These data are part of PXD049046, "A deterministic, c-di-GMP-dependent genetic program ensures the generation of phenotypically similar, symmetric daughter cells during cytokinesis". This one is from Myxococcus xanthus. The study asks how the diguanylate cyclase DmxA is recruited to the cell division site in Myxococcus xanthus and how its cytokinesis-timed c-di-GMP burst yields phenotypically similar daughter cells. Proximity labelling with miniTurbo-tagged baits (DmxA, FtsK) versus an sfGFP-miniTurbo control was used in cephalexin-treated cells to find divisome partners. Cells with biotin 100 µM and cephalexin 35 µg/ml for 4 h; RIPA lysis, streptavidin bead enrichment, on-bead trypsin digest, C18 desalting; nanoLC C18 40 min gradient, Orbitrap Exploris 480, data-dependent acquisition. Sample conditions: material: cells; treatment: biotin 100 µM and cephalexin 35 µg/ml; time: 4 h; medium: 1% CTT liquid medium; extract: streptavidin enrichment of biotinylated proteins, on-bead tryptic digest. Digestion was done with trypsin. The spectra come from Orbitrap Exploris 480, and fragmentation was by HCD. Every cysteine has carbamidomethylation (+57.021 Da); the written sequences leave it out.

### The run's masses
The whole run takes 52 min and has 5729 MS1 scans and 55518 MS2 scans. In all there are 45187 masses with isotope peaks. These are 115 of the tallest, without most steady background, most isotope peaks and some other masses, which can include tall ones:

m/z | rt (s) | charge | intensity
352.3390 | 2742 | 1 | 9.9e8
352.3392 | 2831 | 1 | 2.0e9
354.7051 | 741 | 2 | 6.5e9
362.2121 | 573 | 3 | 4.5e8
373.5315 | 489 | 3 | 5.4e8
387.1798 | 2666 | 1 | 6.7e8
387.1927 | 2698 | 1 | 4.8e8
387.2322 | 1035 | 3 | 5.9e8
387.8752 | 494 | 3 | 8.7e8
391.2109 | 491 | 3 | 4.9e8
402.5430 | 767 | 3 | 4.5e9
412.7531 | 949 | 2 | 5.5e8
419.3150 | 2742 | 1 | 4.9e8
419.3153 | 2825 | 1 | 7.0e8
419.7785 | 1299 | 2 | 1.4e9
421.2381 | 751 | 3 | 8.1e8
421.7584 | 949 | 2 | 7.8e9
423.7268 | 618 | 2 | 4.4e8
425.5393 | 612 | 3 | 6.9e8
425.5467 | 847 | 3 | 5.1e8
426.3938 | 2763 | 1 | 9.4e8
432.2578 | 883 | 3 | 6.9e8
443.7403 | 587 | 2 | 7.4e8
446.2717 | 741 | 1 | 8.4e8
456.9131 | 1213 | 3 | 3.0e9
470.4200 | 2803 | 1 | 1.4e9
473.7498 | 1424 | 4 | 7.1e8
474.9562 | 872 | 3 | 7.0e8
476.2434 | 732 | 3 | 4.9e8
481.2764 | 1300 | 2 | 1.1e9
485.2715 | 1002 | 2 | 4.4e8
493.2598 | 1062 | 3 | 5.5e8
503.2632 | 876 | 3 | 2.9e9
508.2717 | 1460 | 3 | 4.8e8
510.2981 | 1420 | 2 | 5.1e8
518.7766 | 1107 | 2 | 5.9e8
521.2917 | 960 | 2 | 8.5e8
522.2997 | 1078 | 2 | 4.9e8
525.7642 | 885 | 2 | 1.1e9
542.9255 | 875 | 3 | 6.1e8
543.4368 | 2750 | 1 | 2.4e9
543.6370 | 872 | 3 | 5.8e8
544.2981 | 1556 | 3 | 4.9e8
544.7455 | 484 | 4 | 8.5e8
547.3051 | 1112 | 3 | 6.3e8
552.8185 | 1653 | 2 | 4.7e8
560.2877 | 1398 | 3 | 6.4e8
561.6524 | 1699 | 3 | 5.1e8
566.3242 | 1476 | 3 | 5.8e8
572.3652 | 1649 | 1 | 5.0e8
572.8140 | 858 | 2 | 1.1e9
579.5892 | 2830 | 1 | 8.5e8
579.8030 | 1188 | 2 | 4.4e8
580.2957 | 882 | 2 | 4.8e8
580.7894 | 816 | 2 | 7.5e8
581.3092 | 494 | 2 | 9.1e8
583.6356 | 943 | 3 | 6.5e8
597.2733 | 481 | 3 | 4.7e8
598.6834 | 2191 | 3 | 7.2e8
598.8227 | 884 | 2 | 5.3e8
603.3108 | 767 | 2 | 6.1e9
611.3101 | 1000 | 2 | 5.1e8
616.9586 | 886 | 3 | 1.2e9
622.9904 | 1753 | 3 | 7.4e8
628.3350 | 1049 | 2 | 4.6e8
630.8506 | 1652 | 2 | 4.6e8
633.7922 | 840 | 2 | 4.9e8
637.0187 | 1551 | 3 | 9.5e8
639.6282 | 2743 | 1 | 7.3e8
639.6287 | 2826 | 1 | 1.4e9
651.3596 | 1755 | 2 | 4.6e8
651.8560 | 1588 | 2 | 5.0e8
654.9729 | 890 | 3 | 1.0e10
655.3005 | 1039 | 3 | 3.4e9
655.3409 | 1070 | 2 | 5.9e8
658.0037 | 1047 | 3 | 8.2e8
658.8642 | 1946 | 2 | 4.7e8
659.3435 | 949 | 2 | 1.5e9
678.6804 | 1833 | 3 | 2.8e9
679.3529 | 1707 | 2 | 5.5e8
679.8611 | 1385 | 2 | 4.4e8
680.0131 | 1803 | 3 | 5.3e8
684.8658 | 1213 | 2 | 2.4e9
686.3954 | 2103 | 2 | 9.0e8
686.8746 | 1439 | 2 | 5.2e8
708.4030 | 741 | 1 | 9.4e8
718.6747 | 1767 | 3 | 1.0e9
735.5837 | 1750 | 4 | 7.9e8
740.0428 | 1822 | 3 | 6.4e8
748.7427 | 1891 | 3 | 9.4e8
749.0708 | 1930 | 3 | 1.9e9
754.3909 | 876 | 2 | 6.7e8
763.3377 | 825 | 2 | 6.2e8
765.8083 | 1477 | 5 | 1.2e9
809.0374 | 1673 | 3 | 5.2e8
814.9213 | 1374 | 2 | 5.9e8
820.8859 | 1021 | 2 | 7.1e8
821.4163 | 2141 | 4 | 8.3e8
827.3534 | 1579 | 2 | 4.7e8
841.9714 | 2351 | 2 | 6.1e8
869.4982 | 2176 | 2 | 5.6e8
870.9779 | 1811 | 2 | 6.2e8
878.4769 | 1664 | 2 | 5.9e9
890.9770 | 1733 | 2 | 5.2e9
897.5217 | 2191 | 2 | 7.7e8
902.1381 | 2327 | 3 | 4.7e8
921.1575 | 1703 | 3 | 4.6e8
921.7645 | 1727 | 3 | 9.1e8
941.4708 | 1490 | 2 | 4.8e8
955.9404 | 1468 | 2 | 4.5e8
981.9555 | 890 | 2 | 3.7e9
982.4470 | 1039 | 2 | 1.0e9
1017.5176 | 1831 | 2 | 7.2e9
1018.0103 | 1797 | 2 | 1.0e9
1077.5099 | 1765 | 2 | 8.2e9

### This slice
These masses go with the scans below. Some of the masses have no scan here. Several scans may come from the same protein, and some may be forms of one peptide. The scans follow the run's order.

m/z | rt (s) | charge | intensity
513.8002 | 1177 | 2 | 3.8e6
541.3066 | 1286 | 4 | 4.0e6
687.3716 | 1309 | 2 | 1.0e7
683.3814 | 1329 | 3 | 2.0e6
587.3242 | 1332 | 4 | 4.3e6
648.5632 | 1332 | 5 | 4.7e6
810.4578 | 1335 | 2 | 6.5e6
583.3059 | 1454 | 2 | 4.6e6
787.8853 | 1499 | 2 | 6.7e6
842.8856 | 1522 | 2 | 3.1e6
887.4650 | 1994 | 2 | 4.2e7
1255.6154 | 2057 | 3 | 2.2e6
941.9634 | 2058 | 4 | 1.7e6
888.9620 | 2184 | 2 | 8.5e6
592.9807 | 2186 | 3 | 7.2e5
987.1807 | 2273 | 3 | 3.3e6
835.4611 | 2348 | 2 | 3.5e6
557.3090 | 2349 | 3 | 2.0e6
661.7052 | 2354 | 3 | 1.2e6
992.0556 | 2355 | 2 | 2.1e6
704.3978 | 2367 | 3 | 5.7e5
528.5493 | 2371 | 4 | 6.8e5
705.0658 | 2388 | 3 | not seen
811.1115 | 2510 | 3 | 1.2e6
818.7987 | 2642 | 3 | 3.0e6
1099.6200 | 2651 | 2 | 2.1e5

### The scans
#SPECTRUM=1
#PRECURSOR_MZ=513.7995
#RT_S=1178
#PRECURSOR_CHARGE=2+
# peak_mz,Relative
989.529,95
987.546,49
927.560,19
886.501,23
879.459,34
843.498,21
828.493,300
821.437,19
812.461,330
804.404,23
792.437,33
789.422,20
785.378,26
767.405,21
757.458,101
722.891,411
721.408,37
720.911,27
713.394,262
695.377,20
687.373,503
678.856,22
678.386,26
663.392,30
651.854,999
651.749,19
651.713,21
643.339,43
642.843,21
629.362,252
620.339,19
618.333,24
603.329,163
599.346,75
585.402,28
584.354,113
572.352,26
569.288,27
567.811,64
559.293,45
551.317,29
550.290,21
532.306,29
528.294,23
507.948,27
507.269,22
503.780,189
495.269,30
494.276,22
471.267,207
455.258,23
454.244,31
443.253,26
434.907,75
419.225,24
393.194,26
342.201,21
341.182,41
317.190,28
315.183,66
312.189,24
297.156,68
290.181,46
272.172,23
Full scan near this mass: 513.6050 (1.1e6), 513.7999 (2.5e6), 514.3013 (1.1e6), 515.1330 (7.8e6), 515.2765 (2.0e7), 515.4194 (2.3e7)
Peptide: TLVELPQAR
Confidence: very high
Next best: n/a
Source protein: Non-ribosomal peptide synthetase/polyketide synthase (MXAN_3779, Q1D5W2)
Annotated peaks: y4 471.267, y5 +L 584.354, y6 +E 713.394, y7 +V 812.461, b4 443.253, y4-NH3 454.244, y6-H2O 695.377

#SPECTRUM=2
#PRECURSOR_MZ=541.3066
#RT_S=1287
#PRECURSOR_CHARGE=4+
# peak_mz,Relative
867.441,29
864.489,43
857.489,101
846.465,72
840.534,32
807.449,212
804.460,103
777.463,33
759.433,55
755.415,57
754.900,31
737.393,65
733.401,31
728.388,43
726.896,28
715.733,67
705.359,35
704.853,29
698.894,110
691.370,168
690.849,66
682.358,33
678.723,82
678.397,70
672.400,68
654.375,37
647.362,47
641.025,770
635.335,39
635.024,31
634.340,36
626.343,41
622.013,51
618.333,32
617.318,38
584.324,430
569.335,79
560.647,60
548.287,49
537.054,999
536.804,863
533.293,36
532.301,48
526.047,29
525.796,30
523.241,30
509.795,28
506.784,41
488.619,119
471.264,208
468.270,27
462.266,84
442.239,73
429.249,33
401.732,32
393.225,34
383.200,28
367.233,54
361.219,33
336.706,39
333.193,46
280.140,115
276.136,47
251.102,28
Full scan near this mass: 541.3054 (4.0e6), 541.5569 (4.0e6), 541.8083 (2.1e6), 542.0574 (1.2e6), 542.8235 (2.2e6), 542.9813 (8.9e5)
Peptide: QLGIATDRPRPPTSPLTSVR
Confidence: very high
Next best: n/a
Source protein: Non-ribosomal peptide synthetase/polyketide synthase (MXAN_3779, Q1D5W2)
Annotated peaks: y3 +SVR 361.219, y4 +T 462.266, y6 +PL 672.400, y6²⁺ 336.706, y7 +S 759.433, y12²⁺ 654.375, y13³⁺ +R 488.619, y15³⁺ +TD 560.647, y16³⁺ +A 584.324, y17³⁺ +I 622.013, y18³⁺ +G 641.025, y19³⁺ +L 678.723, b14-NH3²⁺ 737.393, prec-H2O⁴⁺ 536.804, prec-NH3⁴⁺ 537.054

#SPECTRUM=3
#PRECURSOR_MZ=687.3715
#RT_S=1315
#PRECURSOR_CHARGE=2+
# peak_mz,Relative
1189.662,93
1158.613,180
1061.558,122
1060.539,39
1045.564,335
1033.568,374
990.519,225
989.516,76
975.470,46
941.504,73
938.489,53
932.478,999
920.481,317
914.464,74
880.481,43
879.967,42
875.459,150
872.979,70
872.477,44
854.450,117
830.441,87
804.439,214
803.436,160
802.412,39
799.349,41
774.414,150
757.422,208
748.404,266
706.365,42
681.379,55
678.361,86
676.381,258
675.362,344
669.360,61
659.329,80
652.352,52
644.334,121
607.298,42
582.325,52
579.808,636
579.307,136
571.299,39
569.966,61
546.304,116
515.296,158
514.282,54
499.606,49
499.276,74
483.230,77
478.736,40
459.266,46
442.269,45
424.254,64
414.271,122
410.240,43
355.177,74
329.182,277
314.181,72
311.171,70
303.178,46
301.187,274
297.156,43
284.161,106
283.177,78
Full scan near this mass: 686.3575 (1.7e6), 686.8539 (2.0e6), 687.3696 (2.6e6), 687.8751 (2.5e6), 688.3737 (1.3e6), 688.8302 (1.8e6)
Peptide: GTGLIGTVESGVQR
Confidence: very high
Next best: n/a
Source protein: Non-ribosomal peptide synthetase/polyketide synthase (MXAN_3779, Q1D5W2)
Annotated peaks: y2 +QR 303.178, y4 +GV 459.266, y5 +S 546.304, y7 +VE 774.414, y8 +T 875.459, y9 +G 932.478, y10 +I 1045.564, b4 329.182, b5 +I 442.269, y9-H2O 914.464, y10-H2O²⁺ 514.282, b4-H2O 311.171, b5-H2O 424.254, b7-H2O 582.325, a4 301.187, a5 414.271, prec-H2O²⁺ 678.361

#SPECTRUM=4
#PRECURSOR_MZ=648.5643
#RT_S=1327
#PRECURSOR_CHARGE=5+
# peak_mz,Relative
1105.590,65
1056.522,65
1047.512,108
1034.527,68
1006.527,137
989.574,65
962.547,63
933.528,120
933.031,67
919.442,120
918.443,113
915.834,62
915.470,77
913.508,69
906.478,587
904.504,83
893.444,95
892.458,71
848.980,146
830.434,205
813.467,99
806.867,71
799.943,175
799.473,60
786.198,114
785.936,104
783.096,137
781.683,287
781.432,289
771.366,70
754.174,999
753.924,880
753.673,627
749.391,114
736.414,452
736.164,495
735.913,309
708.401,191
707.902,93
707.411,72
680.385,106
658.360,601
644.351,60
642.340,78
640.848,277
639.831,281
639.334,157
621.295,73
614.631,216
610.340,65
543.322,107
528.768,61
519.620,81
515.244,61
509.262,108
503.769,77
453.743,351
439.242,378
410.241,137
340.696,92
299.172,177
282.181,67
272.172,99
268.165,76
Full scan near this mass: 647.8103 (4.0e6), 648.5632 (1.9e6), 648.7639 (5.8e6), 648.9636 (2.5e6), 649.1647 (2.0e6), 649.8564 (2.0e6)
Peptide: VQAPVAAQKPK(+226.08)PKAPSVPALQPEHSAIPR
Confidence: very low
Next best: VQAPVAAQK(+226.08)PKPKAPSVPALQPEHSAIPR (very low); VQAPVAAQKPKPK(+226.08)APSVPALQPEHSAIPR (very low)
Source protein: Non-ribosomal peptide synthetase/polyketide synthase (MXAN_3779, Q1D5W2), if the peptide is right
Annotated peaks for the leading candidate: y2 +PR 272.172, y5 +SAI 543.322, y6 +H 680.385, y6²⁺ 340.696, y8 +PE 906.478, y8²⁺ 453.743, y12²⁺ 658.360, y12³⁺ 439.242, y15²⁺ +PSV 799.943, b3 +VQA 299.172, b17²⁺ 962.547, y9-NH3²⁺ 509.262, b16-NH3²⁺ 904.504, internal APV 268.165, internal PAL 282.181, internal PALQ 410.241

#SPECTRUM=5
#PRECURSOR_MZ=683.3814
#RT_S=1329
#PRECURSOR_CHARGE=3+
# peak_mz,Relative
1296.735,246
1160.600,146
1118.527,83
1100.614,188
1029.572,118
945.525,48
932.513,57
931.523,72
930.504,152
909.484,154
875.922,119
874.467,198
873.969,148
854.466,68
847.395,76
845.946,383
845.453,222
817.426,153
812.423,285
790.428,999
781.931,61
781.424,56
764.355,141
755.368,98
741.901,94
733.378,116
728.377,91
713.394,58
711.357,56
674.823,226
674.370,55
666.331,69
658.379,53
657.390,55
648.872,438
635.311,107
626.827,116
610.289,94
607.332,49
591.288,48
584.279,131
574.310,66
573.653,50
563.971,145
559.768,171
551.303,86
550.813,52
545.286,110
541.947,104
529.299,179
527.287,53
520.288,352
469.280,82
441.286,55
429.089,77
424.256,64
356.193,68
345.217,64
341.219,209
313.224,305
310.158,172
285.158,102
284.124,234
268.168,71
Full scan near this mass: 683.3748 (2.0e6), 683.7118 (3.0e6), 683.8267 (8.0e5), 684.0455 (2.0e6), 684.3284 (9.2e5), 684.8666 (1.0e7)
Peptide: ALGVQPGEPVAVCLKPSPTK
Confidence: very high
Next best: n/a
Source protein: Non-ribosomal peptide synthetase/polyketide synthase (MXAN_3779, Q1D5W2)
Annotated peaks: y3 +PTK 345.217, y5 +PS 529.299, y6 +K 657.390, y8 +CL 930.504, y9 +V 1029.572, y10 +A 1100.614, y10²⁺ 550.813, y12 +PV 1296.735, y12²⁺ 648.872, y13²⁺ +E 713.394, y14²⁺ +G 741.901, y15²⁺ +P 790.428, y16²⁺ +Q 854.466, y18²⁺ +GV 932.513, b4 341.219, b5 +Q 469.280, y14-NH3²⁺ 733.378, y15-H2O²⁺ 781.424, y15-NH3²⁺ 781.931, y16-H2O²⁺ 845.453, y16-NH3²⁺ 845.946, a4 313.224, a5 441.286, internal PVA 268.168, internal PGE 284.124, internal GVQ 285.158

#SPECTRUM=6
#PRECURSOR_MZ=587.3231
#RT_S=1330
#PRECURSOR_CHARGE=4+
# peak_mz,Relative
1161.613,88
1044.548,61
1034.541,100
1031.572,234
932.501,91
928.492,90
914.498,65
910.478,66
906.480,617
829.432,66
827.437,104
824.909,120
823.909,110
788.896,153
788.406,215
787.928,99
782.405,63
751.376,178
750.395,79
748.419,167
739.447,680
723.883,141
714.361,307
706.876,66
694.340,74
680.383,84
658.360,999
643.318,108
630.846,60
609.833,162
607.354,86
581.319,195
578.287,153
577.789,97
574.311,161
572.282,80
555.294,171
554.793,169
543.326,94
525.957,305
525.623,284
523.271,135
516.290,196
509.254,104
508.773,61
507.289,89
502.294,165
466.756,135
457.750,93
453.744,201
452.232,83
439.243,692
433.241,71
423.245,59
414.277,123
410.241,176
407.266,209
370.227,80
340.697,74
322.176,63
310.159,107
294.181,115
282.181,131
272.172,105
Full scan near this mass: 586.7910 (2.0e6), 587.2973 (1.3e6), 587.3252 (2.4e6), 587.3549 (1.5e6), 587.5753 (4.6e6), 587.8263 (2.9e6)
Peptide: PK(+226.08)PKAPSVPALQPEHSAIPR
Confidence: moderate
Next best: PKPK(+226.08)APSVPALQPEHSAIPR (very low)
Source protein: Non-ribosomal peptide synthetase/polyketide synthase (MXAN_3779, Q1D5W2)
Annotated peaks for the leading candidate: y2 +PR 272.172, y5 +SAI 543.326, y6 +H 680.383, y6²⁺ 340.697, y8 +PE 906.480, y8²⁺ 453.744, y9 +Q 1034.541, y10²⁺ +L 574.311, y11²⁺ +A 609.833, y12²⁺ +P 658.360, y12³⁺ 439.243, b2 +PK(+226.08) 452.232, b5 +PKA 748.419, b6²⁺ +P 423.245, b7 +S 932.501, b7²⁺ 466.756, b8 +V 1031.572, b8²⁺ 516.290, y9-H2O²⁺ 508.773, y9-NH3²⁺ 509.254, b7-H2O 914.498, b7-H2O²⁺ 457.750, b8-H2O²⁺ 507.289, internal PAL 282.181, internal PALQ 410.241

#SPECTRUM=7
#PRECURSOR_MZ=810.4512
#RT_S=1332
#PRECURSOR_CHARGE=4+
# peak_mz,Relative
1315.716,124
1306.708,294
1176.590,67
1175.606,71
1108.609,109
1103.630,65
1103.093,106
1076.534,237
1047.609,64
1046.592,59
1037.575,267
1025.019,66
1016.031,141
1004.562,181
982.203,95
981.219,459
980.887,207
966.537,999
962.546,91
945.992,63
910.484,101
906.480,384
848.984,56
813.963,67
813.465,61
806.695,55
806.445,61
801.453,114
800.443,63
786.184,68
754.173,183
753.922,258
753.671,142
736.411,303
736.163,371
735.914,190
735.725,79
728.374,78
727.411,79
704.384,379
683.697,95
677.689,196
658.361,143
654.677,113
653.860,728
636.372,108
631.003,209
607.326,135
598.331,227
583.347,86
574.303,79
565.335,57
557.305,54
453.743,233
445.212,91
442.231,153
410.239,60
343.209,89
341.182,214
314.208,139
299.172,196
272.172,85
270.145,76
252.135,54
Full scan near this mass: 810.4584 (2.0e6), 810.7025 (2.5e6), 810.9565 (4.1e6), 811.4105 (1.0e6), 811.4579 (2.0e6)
Peptide: VQAPVAAQKPK(+226.08)PKAPSVPALQPEHSAIPR
Confidence: very low
Next best: VQAPVAAQK(+226.08)PKPKAPSVPALQPEHSAIPR (very low); VQAPVAAQKPKPK(+226.08)APSVPALQPEHSAIPR (very low)
Source protein: Non-ribosomal peptide synthetase/polyketide synthase (MXAN_3779, Q1D5W2), if the peptide is right
Annotated peaks for the leading candidate: y2 +PR 272.172, y8 906.480, y8²⁺ 453.743, y12 1315.716, y12²⁺ 658.361, y16³⁺ 557.305, y26³⁺ 980.887, y26⁴⁺ 735.914, y27³⁺ +A 1004.562, y27⁴⁺ 753.671, b3 +VQA 299.172, b17²⁺ 962.546, b19²⁺ +PA 1046.592, internal PALQ 410.239, internal PSVPAL 565.335, y26⁴⁺ 13C 736.163, y26⁴⁺ 13C2 736.411, y27⁴⁺ 13C 753.922, y27⁴⁺ 13C2 754.173, y26³⁺ 13C 981.219

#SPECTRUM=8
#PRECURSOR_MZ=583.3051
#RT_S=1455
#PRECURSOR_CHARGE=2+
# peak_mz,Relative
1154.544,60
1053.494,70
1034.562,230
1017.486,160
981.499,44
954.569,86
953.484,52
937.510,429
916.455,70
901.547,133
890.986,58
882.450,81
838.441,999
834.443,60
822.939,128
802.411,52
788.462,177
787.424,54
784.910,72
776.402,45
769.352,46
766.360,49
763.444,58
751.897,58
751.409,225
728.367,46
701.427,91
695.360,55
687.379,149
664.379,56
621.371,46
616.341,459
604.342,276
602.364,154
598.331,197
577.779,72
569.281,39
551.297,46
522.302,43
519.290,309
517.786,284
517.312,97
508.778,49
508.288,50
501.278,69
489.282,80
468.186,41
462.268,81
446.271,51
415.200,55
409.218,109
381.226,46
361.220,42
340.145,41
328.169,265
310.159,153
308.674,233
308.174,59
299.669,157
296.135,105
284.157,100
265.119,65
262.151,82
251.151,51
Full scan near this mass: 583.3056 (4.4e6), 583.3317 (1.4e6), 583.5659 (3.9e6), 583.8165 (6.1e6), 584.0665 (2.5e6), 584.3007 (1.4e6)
Peptide: MPVSFSAALSR
Confidence: very high
Next best: n/a
Source protein: Non-ribosomal peptide synthetase/polyketide synthase (MXAN_3779, Q1D5W2)
Annotated peaks: y2 +SR 262.151, y4 +AL 446.271, y5 +A 517.312, y6 +S 604.342, y7 +F 751.409, y8 +S 838.441, y9 +V 937.510, y10 +P 1034.562, y10²⁺ 517.786, b3 +MPV 328.169, b4 +S 415.200, y10-H2O²⁺ 508.778, b3-H2O 310.159
Probable second peptide in the scan: AALTGHLVLSTLHTNDAPGTVSR (4+), giving y3 361.220, y4 462.268, y5 519.290, b6 551.297, y6 616.341, b7 664.379, y7 687.379, b8 763.444, y8 802.411

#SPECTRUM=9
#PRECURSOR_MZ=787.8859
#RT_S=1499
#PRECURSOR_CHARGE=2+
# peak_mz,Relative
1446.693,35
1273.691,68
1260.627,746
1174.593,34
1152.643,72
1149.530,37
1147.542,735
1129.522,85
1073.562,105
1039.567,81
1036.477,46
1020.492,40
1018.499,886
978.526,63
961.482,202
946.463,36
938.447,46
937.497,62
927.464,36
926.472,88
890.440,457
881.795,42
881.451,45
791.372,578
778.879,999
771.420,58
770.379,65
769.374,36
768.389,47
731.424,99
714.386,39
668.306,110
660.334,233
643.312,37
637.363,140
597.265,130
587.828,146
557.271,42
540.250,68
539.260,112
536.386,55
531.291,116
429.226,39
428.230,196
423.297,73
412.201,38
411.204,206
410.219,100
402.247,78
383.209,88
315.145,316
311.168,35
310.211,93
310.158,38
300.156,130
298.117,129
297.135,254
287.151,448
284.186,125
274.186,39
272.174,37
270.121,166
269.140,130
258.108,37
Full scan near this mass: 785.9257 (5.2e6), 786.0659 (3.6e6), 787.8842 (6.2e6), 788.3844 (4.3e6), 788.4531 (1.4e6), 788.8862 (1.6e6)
Peptide: QWLEGAVMEEQVR
Confidence: very high
Next best: n/a
Source protein: Non-ribosomal peptide synthetase/polyketide synthase (MXAN_3779, Q1D5W2)
Annotated peaks: y2 +VR 274.186, y3 +Q 402.247, y4 +E 531.291, y5 +E 660.334, y6 +M 791.372, y7 +V 890.440, y8 +A 961.482, y9 +G 1018.499, y10 +E 1147.542, y11 +L 1260.627, y12 +W 1446.693, b2 +QW 315.145, b3 +L 428.230, b4 +E 557.271, y10-H2O 1129.522, b2-H2O 297.135, b2-NH3 298.117, b3-H2O 410.219, b3-NH3 411.204, b4-H2O 539.260, b4-NH3 540.250, b5-NH3 597.265, b6-NH3 668.306, a2 287.151, prec-H2O²⁺ 778.879, internal EQ 258.108, internal LEG 300.156

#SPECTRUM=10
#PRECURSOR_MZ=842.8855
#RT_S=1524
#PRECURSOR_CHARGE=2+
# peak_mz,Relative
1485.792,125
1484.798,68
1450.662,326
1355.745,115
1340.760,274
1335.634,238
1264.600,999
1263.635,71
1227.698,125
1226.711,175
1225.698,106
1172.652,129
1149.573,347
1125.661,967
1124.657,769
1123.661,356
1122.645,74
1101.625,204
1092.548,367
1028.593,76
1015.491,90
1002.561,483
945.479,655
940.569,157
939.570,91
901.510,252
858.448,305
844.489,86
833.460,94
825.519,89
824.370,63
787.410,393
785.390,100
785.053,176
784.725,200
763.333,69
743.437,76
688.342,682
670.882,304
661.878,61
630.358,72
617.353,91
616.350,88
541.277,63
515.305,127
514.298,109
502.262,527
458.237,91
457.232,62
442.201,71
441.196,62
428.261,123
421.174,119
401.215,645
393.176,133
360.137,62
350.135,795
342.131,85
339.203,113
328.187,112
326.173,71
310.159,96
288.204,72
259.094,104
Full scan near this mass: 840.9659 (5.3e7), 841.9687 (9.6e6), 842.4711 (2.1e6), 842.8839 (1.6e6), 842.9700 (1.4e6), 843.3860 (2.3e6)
Peptide: YADAN(+0.98)GFSAVWTPER
Confidence: very high
Next best: n/a
Source protein: Non-ribosomal peptide synthetase/polyketide synthase (MXAN_3779, Q1D5W2)
Annotated peaks: y3 +PER 401.215, y4 +T 502.262, y5 +W 688.342, y6 +V 787.410, y7 +A 858.448, y8 +S 945.479, y9 +F 1092.548, y10 +G 1149.573, y11 +N(+0.98) 1264.600, y12 +A 1335.634, y13 +D 1450.662, b3 +YAD 350.135, b4 +A 421.174, a4 393.176, internal AVWT 458.237

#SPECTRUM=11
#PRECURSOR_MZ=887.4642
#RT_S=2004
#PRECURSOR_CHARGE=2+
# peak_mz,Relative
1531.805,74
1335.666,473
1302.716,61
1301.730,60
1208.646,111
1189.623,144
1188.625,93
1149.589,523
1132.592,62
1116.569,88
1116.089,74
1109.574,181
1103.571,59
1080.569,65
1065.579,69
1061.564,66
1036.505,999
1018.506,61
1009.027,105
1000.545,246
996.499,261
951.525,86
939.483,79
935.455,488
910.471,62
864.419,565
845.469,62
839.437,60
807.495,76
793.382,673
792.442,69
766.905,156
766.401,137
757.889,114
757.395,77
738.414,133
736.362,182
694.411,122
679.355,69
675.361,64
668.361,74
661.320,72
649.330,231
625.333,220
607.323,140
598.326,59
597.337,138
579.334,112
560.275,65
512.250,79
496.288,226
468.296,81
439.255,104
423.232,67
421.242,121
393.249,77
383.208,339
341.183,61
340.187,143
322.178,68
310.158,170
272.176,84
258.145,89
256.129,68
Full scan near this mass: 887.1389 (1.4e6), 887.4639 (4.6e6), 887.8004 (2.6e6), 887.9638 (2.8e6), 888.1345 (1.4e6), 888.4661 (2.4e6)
Peptide: ELPVWLTAAGSPETFR
Confidence: very high
Next best: n/a
Source protein: Non-ribosomal peptide synthetase/polyketide synthase (MXAN_3779, Q1D5W2)
Annotated peaks: y3 +TFR 423.232, y5 +PE 649.330, y6 +S 736.362, y7 +G 793.382, y8 +A 864.419, y9 +A 935.455, y10 +T 1036.505, y11 +L 1149.589, y12 +W 1335.666, y14²⁺ +PV 766.401, b3 +ELP 340.187, b4 +V 439.255, b5 +W 625.333, b6 +L 738.414, y14-H2O²⁺ 757.395, y14-NH3²⁺ 757.889, b3-H2O 322.178, b4-H2O 421.242, b5-H2O 607.323, a5 597.337, internal PVW 383.208, internal LPVW 496.288, y14²⁺ 13C 766.905
Probable second peptide in the scan: SLGTAACPPYHLAIVIGGTSAEYALK (3+), giving b3 258.145, y9 939.483, y10 996.499, y12 1208.646

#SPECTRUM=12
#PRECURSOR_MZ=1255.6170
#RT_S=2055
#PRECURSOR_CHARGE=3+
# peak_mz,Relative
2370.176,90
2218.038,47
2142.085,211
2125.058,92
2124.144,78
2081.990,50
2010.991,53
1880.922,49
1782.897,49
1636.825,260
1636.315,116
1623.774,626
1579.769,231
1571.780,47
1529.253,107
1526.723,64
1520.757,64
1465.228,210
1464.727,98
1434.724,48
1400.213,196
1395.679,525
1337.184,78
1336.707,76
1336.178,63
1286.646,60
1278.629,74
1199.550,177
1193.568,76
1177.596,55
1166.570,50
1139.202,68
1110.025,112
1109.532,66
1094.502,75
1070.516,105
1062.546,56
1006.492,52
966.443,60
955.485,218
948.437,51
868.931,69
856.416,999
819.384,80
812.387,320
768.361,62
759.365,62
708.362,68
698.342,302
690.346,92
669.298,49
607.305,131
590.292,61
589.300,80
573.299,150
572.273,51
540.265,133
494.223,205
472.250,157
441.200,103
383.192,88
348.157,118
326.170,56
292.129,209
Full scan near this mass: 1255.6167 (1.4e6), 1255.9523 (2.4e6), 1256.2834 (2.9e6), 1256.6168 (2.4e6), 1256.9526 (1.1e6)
Peptide: TTYQLTEEGAVQLIHAEGSLPMPVEDVPGETPEAR
Confidence: very high
Next best: n/a
Source protein: Non-ribosomal peptide synthetase/polyketide synthase (MXAN_3779, Q1D5W2)
Annotated peaks: y4 472.250, y5 +T 573.299, y7 +GE 759.365, y8 +P 856.416, y9 +V 955.485, y10 +D 1070.516, y11 +E 1199.550, y13 +PV 1395.679, y13²⁺ 698.342, y14 +M 1526.723, y15 +P 1623.774, y15²⁺ 812.387, y16²⁺ +L 868.931, y18 +GS 1880.922, y21 +HAE 2218.038, y21²⁺ 1109.532, y24²⁺ +QLI 1286.646, y25²⁺ +V 1336.178, y27²⁺ +GA 1400.213, y28²⁺ +E 1464.727, y29²⁺ +E 1529.253, y30²⁺ +T 1579.769, y31²⁺ +L 1636.315, b4 494.223, b5 +L 607.305, b6 +T 708.362, b8 +EE 966.443, b10 +GA 1094.502, b11 +V 1193.568, b13 +QL 1434.724, b20 2142.085, b22 +PM 2370.176, y29-NH3²⁺ 1520.757, b3-H2O 348.157, b5-H2O 589.300, b5-NH3 590.292, b6-H2O 690.346, b7-H2O 819.384, b8-H2O 948.437, b19-H2O 2010.991, b19-NH3²⁺ 1006.492, b20-NH3 2125.058, b20-H2O²⁺ 1062.546, internal YQ 292.129, internal PVE 326.170, internal VPGE 383.192, internal PVED 441.200, internal PVEDV 540.265, y21²⁺ 13C 1110.025, y28²⁺ 13C 1465.228, y31²⁺ 13C 1636.825

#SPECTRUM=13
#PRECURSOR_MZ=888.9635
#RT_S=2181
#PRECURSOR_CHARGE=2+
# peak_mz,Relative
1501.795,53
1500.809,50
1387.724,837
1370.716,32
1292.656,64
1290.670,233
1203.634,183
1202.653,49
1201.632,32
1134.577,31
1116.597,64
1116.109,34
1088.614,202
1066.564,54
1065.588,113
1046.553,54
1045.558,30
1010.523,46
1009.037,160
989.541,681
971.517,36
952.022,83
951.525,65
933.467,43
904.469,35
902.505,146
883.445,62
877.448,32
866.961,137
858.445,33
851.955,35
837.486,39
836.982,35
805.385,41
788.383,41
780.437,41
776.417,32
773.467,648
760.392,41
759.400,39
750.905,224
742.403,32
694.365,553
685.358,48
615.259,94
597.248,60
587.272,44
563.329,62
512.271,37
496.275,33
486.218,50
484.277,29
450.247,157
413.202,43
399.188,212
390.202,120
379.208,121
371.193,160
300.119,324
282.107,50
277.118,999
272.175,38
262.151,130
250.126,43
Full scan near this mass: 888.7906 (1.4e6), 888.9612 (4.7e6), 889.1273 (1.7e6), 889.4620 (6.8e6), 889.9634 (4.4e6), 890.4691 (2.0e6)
Peptide: FELPSDVSEPLLAFGR
Confidence: very high
Next best: n/a
Source protein: Non-ribosomal peptide synthetase/polyketide synthase (MXAN_3779, Q1D5W2)
Annotated peaks: y3 +FGR 379.208, y4 +A 450.247, y5 +L 563.329, y7 +PL 773.467, y8 +E 902.505, y9 +S 989.541, y10 +V 1088.614, y11 +D 1203.634, y12 +S 1290.670, y13 +P 1387.724, y13²⁺ 694.365, y14 +L 1500.809, y14²⁺ 750.905, b2 +FE 277.118, b3 +L 390.202, b7 788.383, y13-H2O²⁺ 685.358, a7 760.392, internal PSD-H2O 282.107, internal PSD 300.119, internal PSDV 399.188, internal LPSD 413.202, internal PSDVS 486.218, internal PSDVSE 615.259

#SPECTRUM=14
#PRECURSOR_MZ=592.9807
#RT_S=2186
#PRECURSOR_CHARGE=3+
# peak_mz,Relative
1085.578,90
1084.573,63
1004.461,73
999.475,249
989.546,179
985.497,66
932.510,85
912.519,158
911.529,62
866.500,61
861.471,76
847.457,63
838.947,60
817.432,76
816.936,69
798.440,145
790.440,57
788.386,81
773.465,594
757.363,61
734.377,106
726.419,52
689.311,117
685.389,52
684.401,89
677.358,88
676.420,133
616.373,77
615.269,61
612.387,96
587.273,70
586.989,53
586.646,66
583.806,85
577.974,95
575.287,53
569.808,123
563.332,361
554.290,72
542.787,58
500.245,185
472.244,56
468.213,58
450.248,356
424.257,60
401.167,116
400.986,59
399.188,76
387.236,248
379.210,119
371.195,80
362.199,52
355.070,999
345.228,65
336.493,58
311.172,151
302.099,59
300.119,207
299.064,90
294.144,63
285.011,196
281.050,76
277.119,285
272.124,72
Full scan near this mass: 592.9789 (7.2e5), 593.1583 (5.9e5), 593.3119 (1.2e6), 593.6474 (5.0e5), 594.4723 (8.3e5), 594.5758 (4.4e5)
Same neutral mass as scan 13, at another charge and at about the same time. Recurring here: scan 13's b2, b7, y3, y4, y5, y7 and y9.
Peptide: FELPSDVSEPLLAFGR
Confidence: high
Next best: n/a
Source protein: Non-ribosomal peptide synthetase/polyketide synthase (MXAN_3779, Q1D5W2)
Annotated peaks: y3 +FGR 379.210, y4 +A 450.248, y5 +L 563.332, y6 +L 676.420, y7 +P 773.465, y7²⁺ 387.236, y9 +SE 989.546, b2 +FE 277.119, b6 689.311, b7 +V 788.386, b9 +SE 1004.461, internal PSD 300.119, internal PSDV 399.188, internal PSDVSE 615.269
Probable second peptide in the scan: KYEAEILAALQSDLSK (3+), giving b6 734.377, b7 847.457, y8 861.471, y9 932.510

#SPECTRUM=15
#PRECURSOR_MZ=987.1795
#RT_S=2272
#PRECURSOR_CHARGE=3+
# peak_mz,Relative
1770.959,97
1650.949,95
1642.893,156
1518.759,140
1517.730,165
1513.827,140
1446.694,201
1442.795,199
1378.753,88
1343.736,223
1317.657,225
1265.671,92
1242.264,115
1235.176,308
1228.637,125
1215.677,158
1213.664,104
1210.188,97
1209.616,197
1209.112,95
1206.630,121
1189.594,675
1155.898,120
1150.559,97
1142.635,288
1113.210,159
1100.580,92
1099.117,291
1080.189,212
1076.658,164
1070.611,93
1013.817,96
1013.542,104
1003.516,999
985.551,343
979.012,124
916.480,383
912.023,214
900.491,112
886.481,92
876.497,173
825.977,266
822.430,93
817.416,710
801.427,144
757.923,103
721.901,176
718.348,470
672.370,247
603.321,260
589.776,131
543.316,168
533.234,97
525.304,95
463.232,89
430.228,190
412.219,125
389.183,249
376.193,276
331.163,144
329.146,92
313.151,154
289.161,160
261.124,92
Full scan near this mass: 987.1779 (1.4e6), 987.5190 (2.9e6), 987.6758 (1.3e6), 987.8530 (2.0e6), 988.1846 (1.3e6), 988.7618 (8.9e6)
Peptide: SGSVVLPLHDPLQVAEQWSVVDNLSGGR
Confidence: very high
Next best: n/a
Source protein: Non-ribosomal peptide synthetase/polyketide synthase (MXAN_3779, Q1D5W2)
Annotated peaks: y3 +GGR 289.161, y4 +S 376.193, y6 +NL 603.321, y7 +D 718.348, y8 +V 817.416, y9 +V 916.480, y10 +S 1003.516, y11 +W 1189.594, y12 +Q 1317.657, y13 +E 1446.694, y14 +A 1517.730, y22²⁺ 1209.112, y23²⁺ +L 1265.671, b4 331.163, b5 +V 430.228, b6 +L 543.316, b12 1215.677, b13 +Q 1343.736, b13²⁺ 672.370, b14 +V 1442.795, b14²⁺ 721.901, b15 +A 1513.827, b16 +E 1642.893, b17 +Q 1770.959, b18²⁺ +W 979.012, b4-H2O 313.151, b5-H2O 412.219, b6-H2O 525.304, internal AEQ 329.146, internal PLHD 463.232, y22²⁺ 13C 1209.616

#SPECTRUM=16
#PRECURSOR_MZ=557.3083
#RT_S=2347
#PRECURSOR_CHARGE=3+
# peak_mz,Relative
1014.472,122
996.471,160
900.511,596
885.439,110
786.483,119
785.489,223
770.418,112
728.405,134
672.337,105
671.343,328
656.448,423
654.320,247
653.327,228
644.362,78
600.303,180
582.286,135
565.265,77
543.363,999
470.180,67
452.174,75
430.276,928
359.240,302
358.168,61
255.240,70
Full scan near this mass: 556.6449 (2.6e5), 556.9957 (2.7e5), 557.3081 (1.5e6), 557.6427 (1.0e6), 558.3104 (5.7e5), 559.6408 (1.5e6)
Peptide: QAEGTLAVDELLALAR
Confidence: very high
Next best: n/a
Source protein: Non-ribosomal peptide synthetase/polyketide synthase (MXAN_3779, Q1D5W2)
Annotated peaks: y3 +LAR 359.240, y4 +A 430.276, y5 +L 543.363, y6 +L 656.448, y7 +E 785.489, y8 +D 900.511, b6 600.303, b7 +A 671.343, b8 +V 770.418, b9 +D 885.439, b10 +E 1014.472, b5-NH3 470.180, b6-H2O 582.286, b7-H2O 653.327, b7-NH3 654.320, b10-H2O 996.471

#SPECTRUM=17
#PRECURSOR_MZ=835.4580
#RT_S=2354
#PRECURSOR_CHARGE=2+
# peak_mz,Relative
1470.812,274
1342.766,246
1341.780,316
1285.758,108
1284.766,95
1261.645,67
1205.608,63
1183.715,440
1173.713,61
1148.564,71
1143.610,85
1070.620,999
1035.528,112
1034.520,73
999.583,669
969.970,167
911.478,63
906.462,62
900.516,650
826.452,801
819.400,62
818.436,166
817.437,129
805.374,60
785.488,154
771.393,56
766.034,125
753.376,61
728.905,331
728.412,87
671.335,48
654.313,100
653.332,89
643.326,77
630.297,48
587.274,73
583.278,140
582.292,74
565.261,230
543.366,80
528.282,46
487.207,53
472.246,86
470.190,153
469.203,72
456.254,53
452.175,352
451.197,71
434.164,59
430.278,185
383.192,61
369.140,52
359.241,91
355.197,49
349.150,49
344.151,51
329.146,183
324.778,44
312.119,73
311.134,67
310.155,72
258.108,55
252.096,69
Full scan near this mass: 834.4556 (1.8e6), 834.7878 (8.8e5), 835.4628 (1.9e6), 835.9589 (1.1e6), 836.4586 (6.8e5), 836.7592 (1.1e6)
The same neutral mass as scan 16, in a different charge state and at about the same time. Recurring here: that scan's b7, y3, y4, y5, y7 and y8.
Peptide: QAEGTLAVDELLALAR
Confidence: very high
Next best: n/a
Source protein: Non-ribosomal peptide synthetase/polyketide synthase (MXAN_3779, Q1D5W2)
Annotated peaks: y3 +LAR 359.241, y4 +A 430.278, y5 +L 543.366, y7 +EL 785.488, y8 +D 900.516, y9 +V 999.583, y10 +A 1070.620, y11 +L 1183.715, y12 +T 1284.766, y13 +G 1341.780, y14 +E 1470.812, b3 +QAE 329.146, b7 671.335, b3-H2O 311.134, b3-NH3 312.119, b4-NH3 369.140, b5-H2O 469.203, b5-NH3 470.190, b6-H2O 582.292, b6-NH3 583.278, b7-H2O 653.332, b7-NH3 654.313, b8-NH3 753.376, prec-H2O²⁺ 826.452, internal AEG 258.108

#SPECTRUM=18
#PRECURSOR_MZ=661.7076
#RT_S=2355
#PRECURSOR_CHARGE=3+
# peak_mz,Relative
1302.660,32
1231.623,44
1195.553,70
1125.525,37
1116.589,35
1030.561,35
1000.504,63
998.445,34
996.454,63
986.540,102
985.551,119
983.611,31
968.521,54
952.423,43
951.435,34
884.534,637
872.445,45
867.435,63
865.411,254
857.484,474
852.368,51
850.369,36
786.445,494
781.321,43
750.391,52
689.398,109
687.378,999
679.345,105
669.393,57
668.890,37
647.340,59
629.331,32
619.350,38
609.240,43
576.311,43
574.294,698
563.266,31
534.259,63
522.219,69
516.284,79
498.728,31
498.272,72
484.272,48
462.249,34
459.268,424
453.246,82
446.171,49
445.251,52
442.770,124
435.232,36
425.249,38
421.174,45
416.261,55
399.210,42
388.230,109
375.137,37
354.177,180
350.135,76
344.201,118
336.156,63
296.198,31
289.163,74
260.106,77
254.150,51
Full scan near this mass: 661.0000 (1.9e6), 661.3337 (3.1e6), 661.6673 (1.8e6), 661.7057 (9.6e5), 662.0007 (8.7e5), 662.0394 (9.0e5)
Peptide: LSDFALPGAQVPVLITWR
Confidence: high
Next best: n/a
Source protein: Non-ribosomal peptide synthetase/polyketide synthase (MXAN_3779, Q1D5W2)
Annotated peaks: y3 +TWR 462.249, y7 884.534, y7²⁺ 442.770, y8 +V 983.611, y12²⁺ 668.890, b5 534.259, b6 +L 647.340, b9 +PGA 872.445, b10 +Q 1000.504, b6-H2O 629.331, y12²⁺ 13C 669.393
Probable second peptide in the scan: MLVTAYADMQAVIDAVNR (3+), giving y2 289.163, b3 344.201, y3 388.230, b4 445.251, y4 459.268, b5 516.284, y5 574.294, b6 679.345, y6 687.378, y7 786.445, y8 857.484, b8 865.411, b9 996.454, y10 1116.589, b11 1195.553

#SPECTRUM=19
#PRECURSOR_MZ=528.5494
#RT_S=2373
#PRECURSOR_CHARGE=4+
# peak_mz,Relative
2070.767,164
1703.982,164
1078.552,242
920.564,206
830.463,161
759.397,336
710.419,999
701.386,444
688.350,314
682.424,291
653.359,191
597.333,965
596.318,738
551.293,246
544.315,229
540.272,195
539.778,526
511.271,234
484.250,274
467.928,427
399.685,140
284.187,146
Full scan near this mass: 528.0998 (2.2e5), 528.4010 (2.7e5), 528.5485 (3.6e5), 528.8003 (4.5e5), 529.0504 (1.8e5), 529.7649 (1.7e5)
Peptide: TRPELLPLIGYVAHSAAFR
Confidence: very high
Next best: n/a
Source protein: Non-ribosomal peptide synthetase/polyketide synthase (MXAN_3779, Q1D5W2)
Annotated peaks: y5 551.293, y6 +H 688.350, y7 +A 759.397, y9²⁺ +YV 511.271, y10 +G 1078.552, y10²⁺ 539.778, y11²⁺ +I 596.318, y13²⁺ +PL 701.386, y13³⁺ 467.928, b4 484.250, b5 +L 597.333, b6 +L 710.419, b8 +PL 920.564, a6 682.424, internal PLIGY 544.315

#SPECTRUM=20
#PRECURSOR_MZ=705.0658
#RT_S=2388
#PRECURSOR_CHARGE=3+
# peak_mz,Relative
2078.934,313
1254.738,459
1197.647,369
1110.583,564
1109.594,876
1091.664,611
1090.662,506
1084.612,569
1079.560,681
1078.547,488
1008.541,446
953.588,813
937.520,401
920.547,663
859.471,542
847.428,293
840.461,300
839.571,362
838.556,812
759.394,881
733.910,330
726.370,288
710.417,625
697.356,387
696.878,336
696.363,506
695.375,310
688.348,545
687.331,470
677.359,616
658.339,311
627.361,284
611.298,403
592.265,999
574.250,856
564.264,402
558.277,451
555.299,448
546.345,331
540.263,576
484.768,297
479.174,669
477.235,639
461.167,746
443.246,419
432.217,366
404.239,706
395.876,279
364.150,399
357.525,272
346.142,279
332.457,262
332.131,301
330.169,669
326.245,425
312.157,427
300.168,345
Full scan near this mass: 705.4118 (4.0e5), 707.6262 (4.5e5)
Peptide: TRPELLPLIGYVAHSAAFR as its M+2 isotope
Confidence: high
Next best: n/a
Source protein: Non-ribosomal peptide synthetase/polyketide synthase (MXAN_3779, Q1D5W2)
Annotated peaks: y6 688.348, y7 +A 759.394, y10 +GYV 1078.547, b6 710.417, b7²⁺ +P 404.239, b8 +L 920.547, b10 +IG 1090.662, b11²⁺ +Y 627.361, y8-H2O 840.461, b10 13C 1091.664

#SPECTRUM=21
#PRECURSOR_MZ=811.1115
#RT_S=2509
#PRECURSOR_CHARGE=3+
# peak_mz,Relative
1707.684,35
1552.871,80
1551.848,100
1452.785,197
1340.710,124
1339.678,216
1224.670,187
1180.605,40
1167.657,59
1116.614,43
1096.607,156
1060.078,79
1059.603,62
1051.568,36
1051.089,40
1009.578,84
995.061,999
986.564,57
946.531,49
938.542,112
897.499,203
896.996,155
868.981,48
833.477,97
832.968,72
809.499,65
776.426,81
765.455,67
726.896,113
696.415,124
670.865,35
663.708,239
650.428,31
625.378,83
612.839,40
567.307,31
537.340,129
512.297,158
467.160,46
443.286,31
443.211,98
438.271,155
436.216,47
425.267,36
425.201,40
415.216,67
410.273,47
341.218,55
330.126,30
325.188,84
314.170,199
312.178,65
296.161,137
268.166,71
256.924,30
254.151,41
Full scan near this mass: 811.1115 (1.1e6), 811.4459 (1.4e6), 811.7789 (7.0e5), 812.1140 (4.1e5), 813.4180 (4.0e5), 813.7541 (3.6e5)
Peptide: EALEPVGALVLDGASAELALSLHR
Confidence: very high
Next best: n/a
Source protein: Non-ribosomal peptide synthetase/polyketide synthase (MXAN_3779, Q1D5W2)
Annotated peaks: y2 +HR 312.178, y3 +L 425.267, y4 +S 512.297, y5 +L 625.378, y6 +A 696.415, y7 +L 809.499, y8 +E 938.542, y9 +A 1009.578, y10 +S 1096.607, y11 +A 1167.657, y12 +G 1224.670, y12²⁺ 612.839, y13 +D 1339.678, y14 +L 1452.785, y14²⁺ 726.896, y15 +V 1551.848, y15²⁺ 776.426, y16²⁺ +L 832.968, y18²⁺ +GA 896.996, y19²⁺ +V 946.531, y20²⁺ +P 995.061, b3 +EAL 314.170, b4 +E 443.211, b3-H2O 296.161, b4-H2O 425.201, a4 415.216, internal PVG 254.151, internal PVGA 325.188, internal VGAL 341.218, internal PVGAL 438.271, internal PVGALV 537.340, y16²⁺ 13C 833.477, y18²⁺ 13C 897.499

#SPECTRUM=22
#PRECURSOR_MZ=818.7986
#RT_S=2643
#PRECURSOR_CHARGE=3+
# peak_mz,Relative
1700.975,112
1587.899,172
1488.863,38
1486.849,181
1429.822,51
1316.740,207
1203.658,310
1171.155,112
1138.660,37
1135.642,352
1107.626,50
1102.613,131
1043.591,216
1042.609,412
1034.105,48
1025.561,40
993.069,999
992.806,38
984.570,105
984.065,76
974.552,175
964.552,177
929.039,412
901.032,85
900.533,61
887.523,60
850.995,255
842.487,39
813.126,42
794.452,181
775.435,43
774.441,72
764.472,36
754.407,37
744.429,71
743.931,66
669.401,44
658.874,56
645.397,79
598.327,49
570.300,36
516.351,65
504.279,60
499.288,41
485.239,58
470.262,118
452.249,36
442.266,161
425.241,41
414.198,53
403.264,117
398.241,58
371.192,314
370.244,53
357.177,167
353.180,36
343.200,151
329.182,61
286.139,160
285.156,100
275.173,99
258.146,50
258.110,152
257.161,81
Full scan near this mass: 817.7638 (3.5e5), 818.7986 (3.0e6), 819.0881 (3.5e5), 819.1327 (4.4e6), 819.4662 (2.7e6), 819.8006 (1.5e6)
Peptide: LAGEVGAGVLTGLLTQSLEELKQK
Confidence: very high
Next best: n/a
Source protein: Non-ribosomal peptide synthetase/polyketide synthase (MXAN_3779, Q1D5W2)
Annotated peaks: y2 +QK 275.173, y3 +K 403.264, y4 +L 516.351, y5 +E 645.397, y6 +E 774.441, y7 +L 887.523, y8 +S 974.552, y9 +Q 1102.613, y10 +T 1203.658, y11 +L 1316.740, y11²⁺ 658.874, y12 +L 1429.822, y13 +G 1486.849, y13²⁺ 743.931, y14 +T 1587.899, y14²⁺ 794.452, y15 +L 1700.975, y15²⁺ 850.995, y16²⁺ +V 900.533, y17²⁺ +G 929.039, y18²⁺ +A 964.552, y19²⁺ +G 993.069, y20²⁺ +V 1042.609, y22²⁺ +GE 1135.642, y23²⁺ +A 1171.155, b4 371.192, b5 +V 470.262, b7 +GA 598.327, b9 +GV 754.407, b12 +LTG 1025.561, b13 +L 1138.660, y2-H2O 257.161, y2-NH3 258.146, y15-NH3²⁺ 842.487, y19-H2O²⁺ 984.065, y19-NH3²⁺ 984.570, y20-NH3²⁺ 1034.105, b4-H2O 353.180, b5-H2O 452.249, a4 343.200, a5 442.266, prec-NH3³⁺ 813.126, internal AGE 258.110, internal VGAG 285.156, internal GEV 286.139, internal QSL 329.182, internal AGEV 357.177, internal LKQ 370.244, internal ELKQ 499.288, y13²⁺ 13C 744.429, y16²⁺ 13C 901.032

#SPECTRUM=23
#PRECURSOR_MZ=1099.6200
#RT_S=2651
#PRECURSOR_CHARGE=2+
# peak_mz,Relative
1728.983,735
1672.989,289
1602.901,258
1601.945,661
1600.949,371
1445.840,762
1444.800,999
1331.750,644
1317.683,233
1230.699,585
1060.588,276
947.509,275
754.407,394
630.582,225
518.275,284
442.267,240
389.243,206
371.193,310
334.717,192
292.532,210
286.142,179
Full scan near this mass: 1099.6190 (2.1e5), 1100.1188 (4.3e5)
Compared with scan 22, this peptide measures about 256.15 Da lighter. The peaks in common include that scan's b4 and b9. Shifted by that mass: that scan's y5 to 389.243 (y3 here), y10 to 947.509 (y8 here), y11 to 1060.588 (y9 here), y13 to 1230.699 (y11 here), y14 to 1331.750 (y12 here).
Peptide: LAGEVGAGVLTGLLTQSLEELK
Confidence: high
Next best: n/a
Source protein: Non-ribosomal peptide synthetase/polyketide synthase (MXAN_3779, Q1D5W2)
Annotated peaks: y3 +ELK 389.243, y4 +E 518.275, y8 947.509, y9 +L 1060.588, y11 +GL 1230.699, y12 +T 1331.750, y13 +L 1444.800, y17 1728.983, b4 371.193, b9 754.407, internal GEV 286.142

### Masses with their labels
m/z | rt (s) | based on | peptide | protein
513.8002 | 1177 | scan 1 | TLVELPQAR | Non-ribosomal peptide synthetase/polyketide synthase (Q1D5W2)
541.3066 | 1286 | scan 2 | QLGIATDRPRPPTSPLTSVR | Non-ribosomal peptide synthetase/polyketide synthase (Q1D5W2)
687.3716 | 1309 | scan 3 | GTGLIGTVESGVQR | Non-ribosomal peptide synthetase/polyketide synthase (Q1D5W2)
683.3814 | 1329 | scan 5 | ALGVQPGEPVAVCLKPSPTK | Non-ribosomal peptide synthetase/polyketide synthase (Q1D5W2)
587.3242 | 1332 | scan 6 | PK(+226.08)PKAPSVPALQPEHSAIPR (site uncertain) | Non-ribosomal peptide synthetase/polyketide synthase (Q1D5W2)
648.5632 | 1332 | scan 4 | VQAPVAAQKPK(+226.08)PKAPSVPALQPEHSAIPR (only a guess) | Non-ribosomal peptide synthetase/polyketide synthase (Q1D5W2), if the peptide is right
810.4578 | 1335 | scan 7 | VQAPVAAQKPK(+226.08)PKAPSVPALQPEHSAIPR (only a guess) | Non-ribosomal peptide synthetase/polyketide synthase (Q1D5W2), if the peptide is right
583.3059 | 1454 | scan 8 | MPVSFSAALSR | Non-ribosomal peptide synthetase/polyketide synthase (Q1D5W2)
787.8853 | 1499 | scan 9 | QWLEGAVMEEQVR | Non-ribosomal peptide synthetase/polyketide synthase (Q1D5W2)
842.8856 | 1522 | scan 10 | YADAN(+0.98)GFSAVWTPER | Non-ribosomal peptide synthetase/polyketide synthase (Q1D5W2)
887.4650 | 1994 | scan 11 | ELPVWLTAAGSPETFR | Non-ribosomal peptide synthetase/polyketide synthase (Q1D5W2)
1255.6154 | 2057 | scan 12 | TTYQLTEEGAVQLIHAEGSLPMPVEDVPGETPEAR | Non-ribosomal peptide synthetase/polyketide synthase (Q1D5W2)
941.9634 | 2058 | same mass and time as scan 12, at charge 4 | TTYQLTEEGAVQLIHAEGSLPMPVEDVPGETPEAR | Non-ribosomal peptide synthetase/polyketide synthase (Q1D5W2)
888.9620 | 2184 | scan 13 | FELPSDVSEPLLAFGR | Non-ribosomal peptide synthetase/polyketide synthase (Q1D5W2)
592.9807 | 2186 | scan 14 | FELPSDVSEPLLAFGR | Non-ribosomal peptide synthetase/polyketide synthase (Q1D5W2)
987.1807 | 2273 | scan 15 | SGSVVLPLHDPLQVAEQWSVVDNLSGGR | Non-ribosomal peptide synthetase/polyketide synthase (Q1D5W2)
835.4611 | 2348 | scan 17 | QAEGTLAVDELLALAR | Non-ribosomal peptide synthetase/polyketide synthase (Q1D5W2)
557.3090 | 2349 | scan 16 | QAEGTLAVDELLALAR | Non-ribosomal peptide synthetase/polyketide synthase (Q1D5W2)
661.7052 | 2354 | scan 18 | LSDFALPGAQVPVLITWR | Non-ribosomal peptide synthetase/polyketide synthase (Q1D5W2)
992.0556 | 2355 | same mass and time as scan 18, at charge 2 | LSDFALPGAQVPVLITWR | Non-ribosomal peptide synthetase/polyketide synthase (Q1D5W2)
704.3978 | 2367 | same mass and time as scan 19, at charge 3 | TRPELLPLIGYVAHSAAFR | Non-ribosomal peptide synthetase/polyketide synthase (Q1D5W2)
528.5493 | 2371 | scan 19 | TRPELLPLIGYVAHSAAFR | Non-ribosomal peptide synthetase/polyketide synthase (Q1D5W2)
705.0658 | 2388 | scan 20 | TRPELLPLIGYVAHSAAFR as its M+2 isotope | Non-ribosomal peptide synthetase/polyketide synthase (Q1D5W2)
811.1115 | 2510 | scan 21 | EALEPVGALVLDGASAELALSLHR | Non-ribosomal peptide synthetase/polyketide synthase (Q1D5W2)
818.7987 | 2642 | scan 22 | LAGEVGAGVLTGLLTQSLEELKQK | Non-ribosomal peptide synthetase/polyketide synthase (Q1D5W2)
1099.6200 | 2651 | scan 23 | LAGEVGAGVLTGLLTQSLEELK | Non-ribosomal peptide synthetase/polyketide synthase (Q1D5W2)

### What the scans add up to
- Scans 1, 2, 3, 5, 6, 8, 9, 10, 11, 12, 13, 14, 15, 16, 17, 18, 19, 20, 21, 22 and 23: 18 peptides of Non-ribosomal peptide synthetase/polyketide synthase (MXAN_3779, Q1D5W2). These scans cover residues 7654-7684, 7728-7746, 7956-7975, 8000-8017, 8170-8184, 8214-8241, 8307-8346, 8434-8447, 8498-8513, 8529-8561, 8679-8698, 8760-8794, 8884-8896 and 8929-8944 of its 14274 residues. Scans 4 and 7 may belong here too.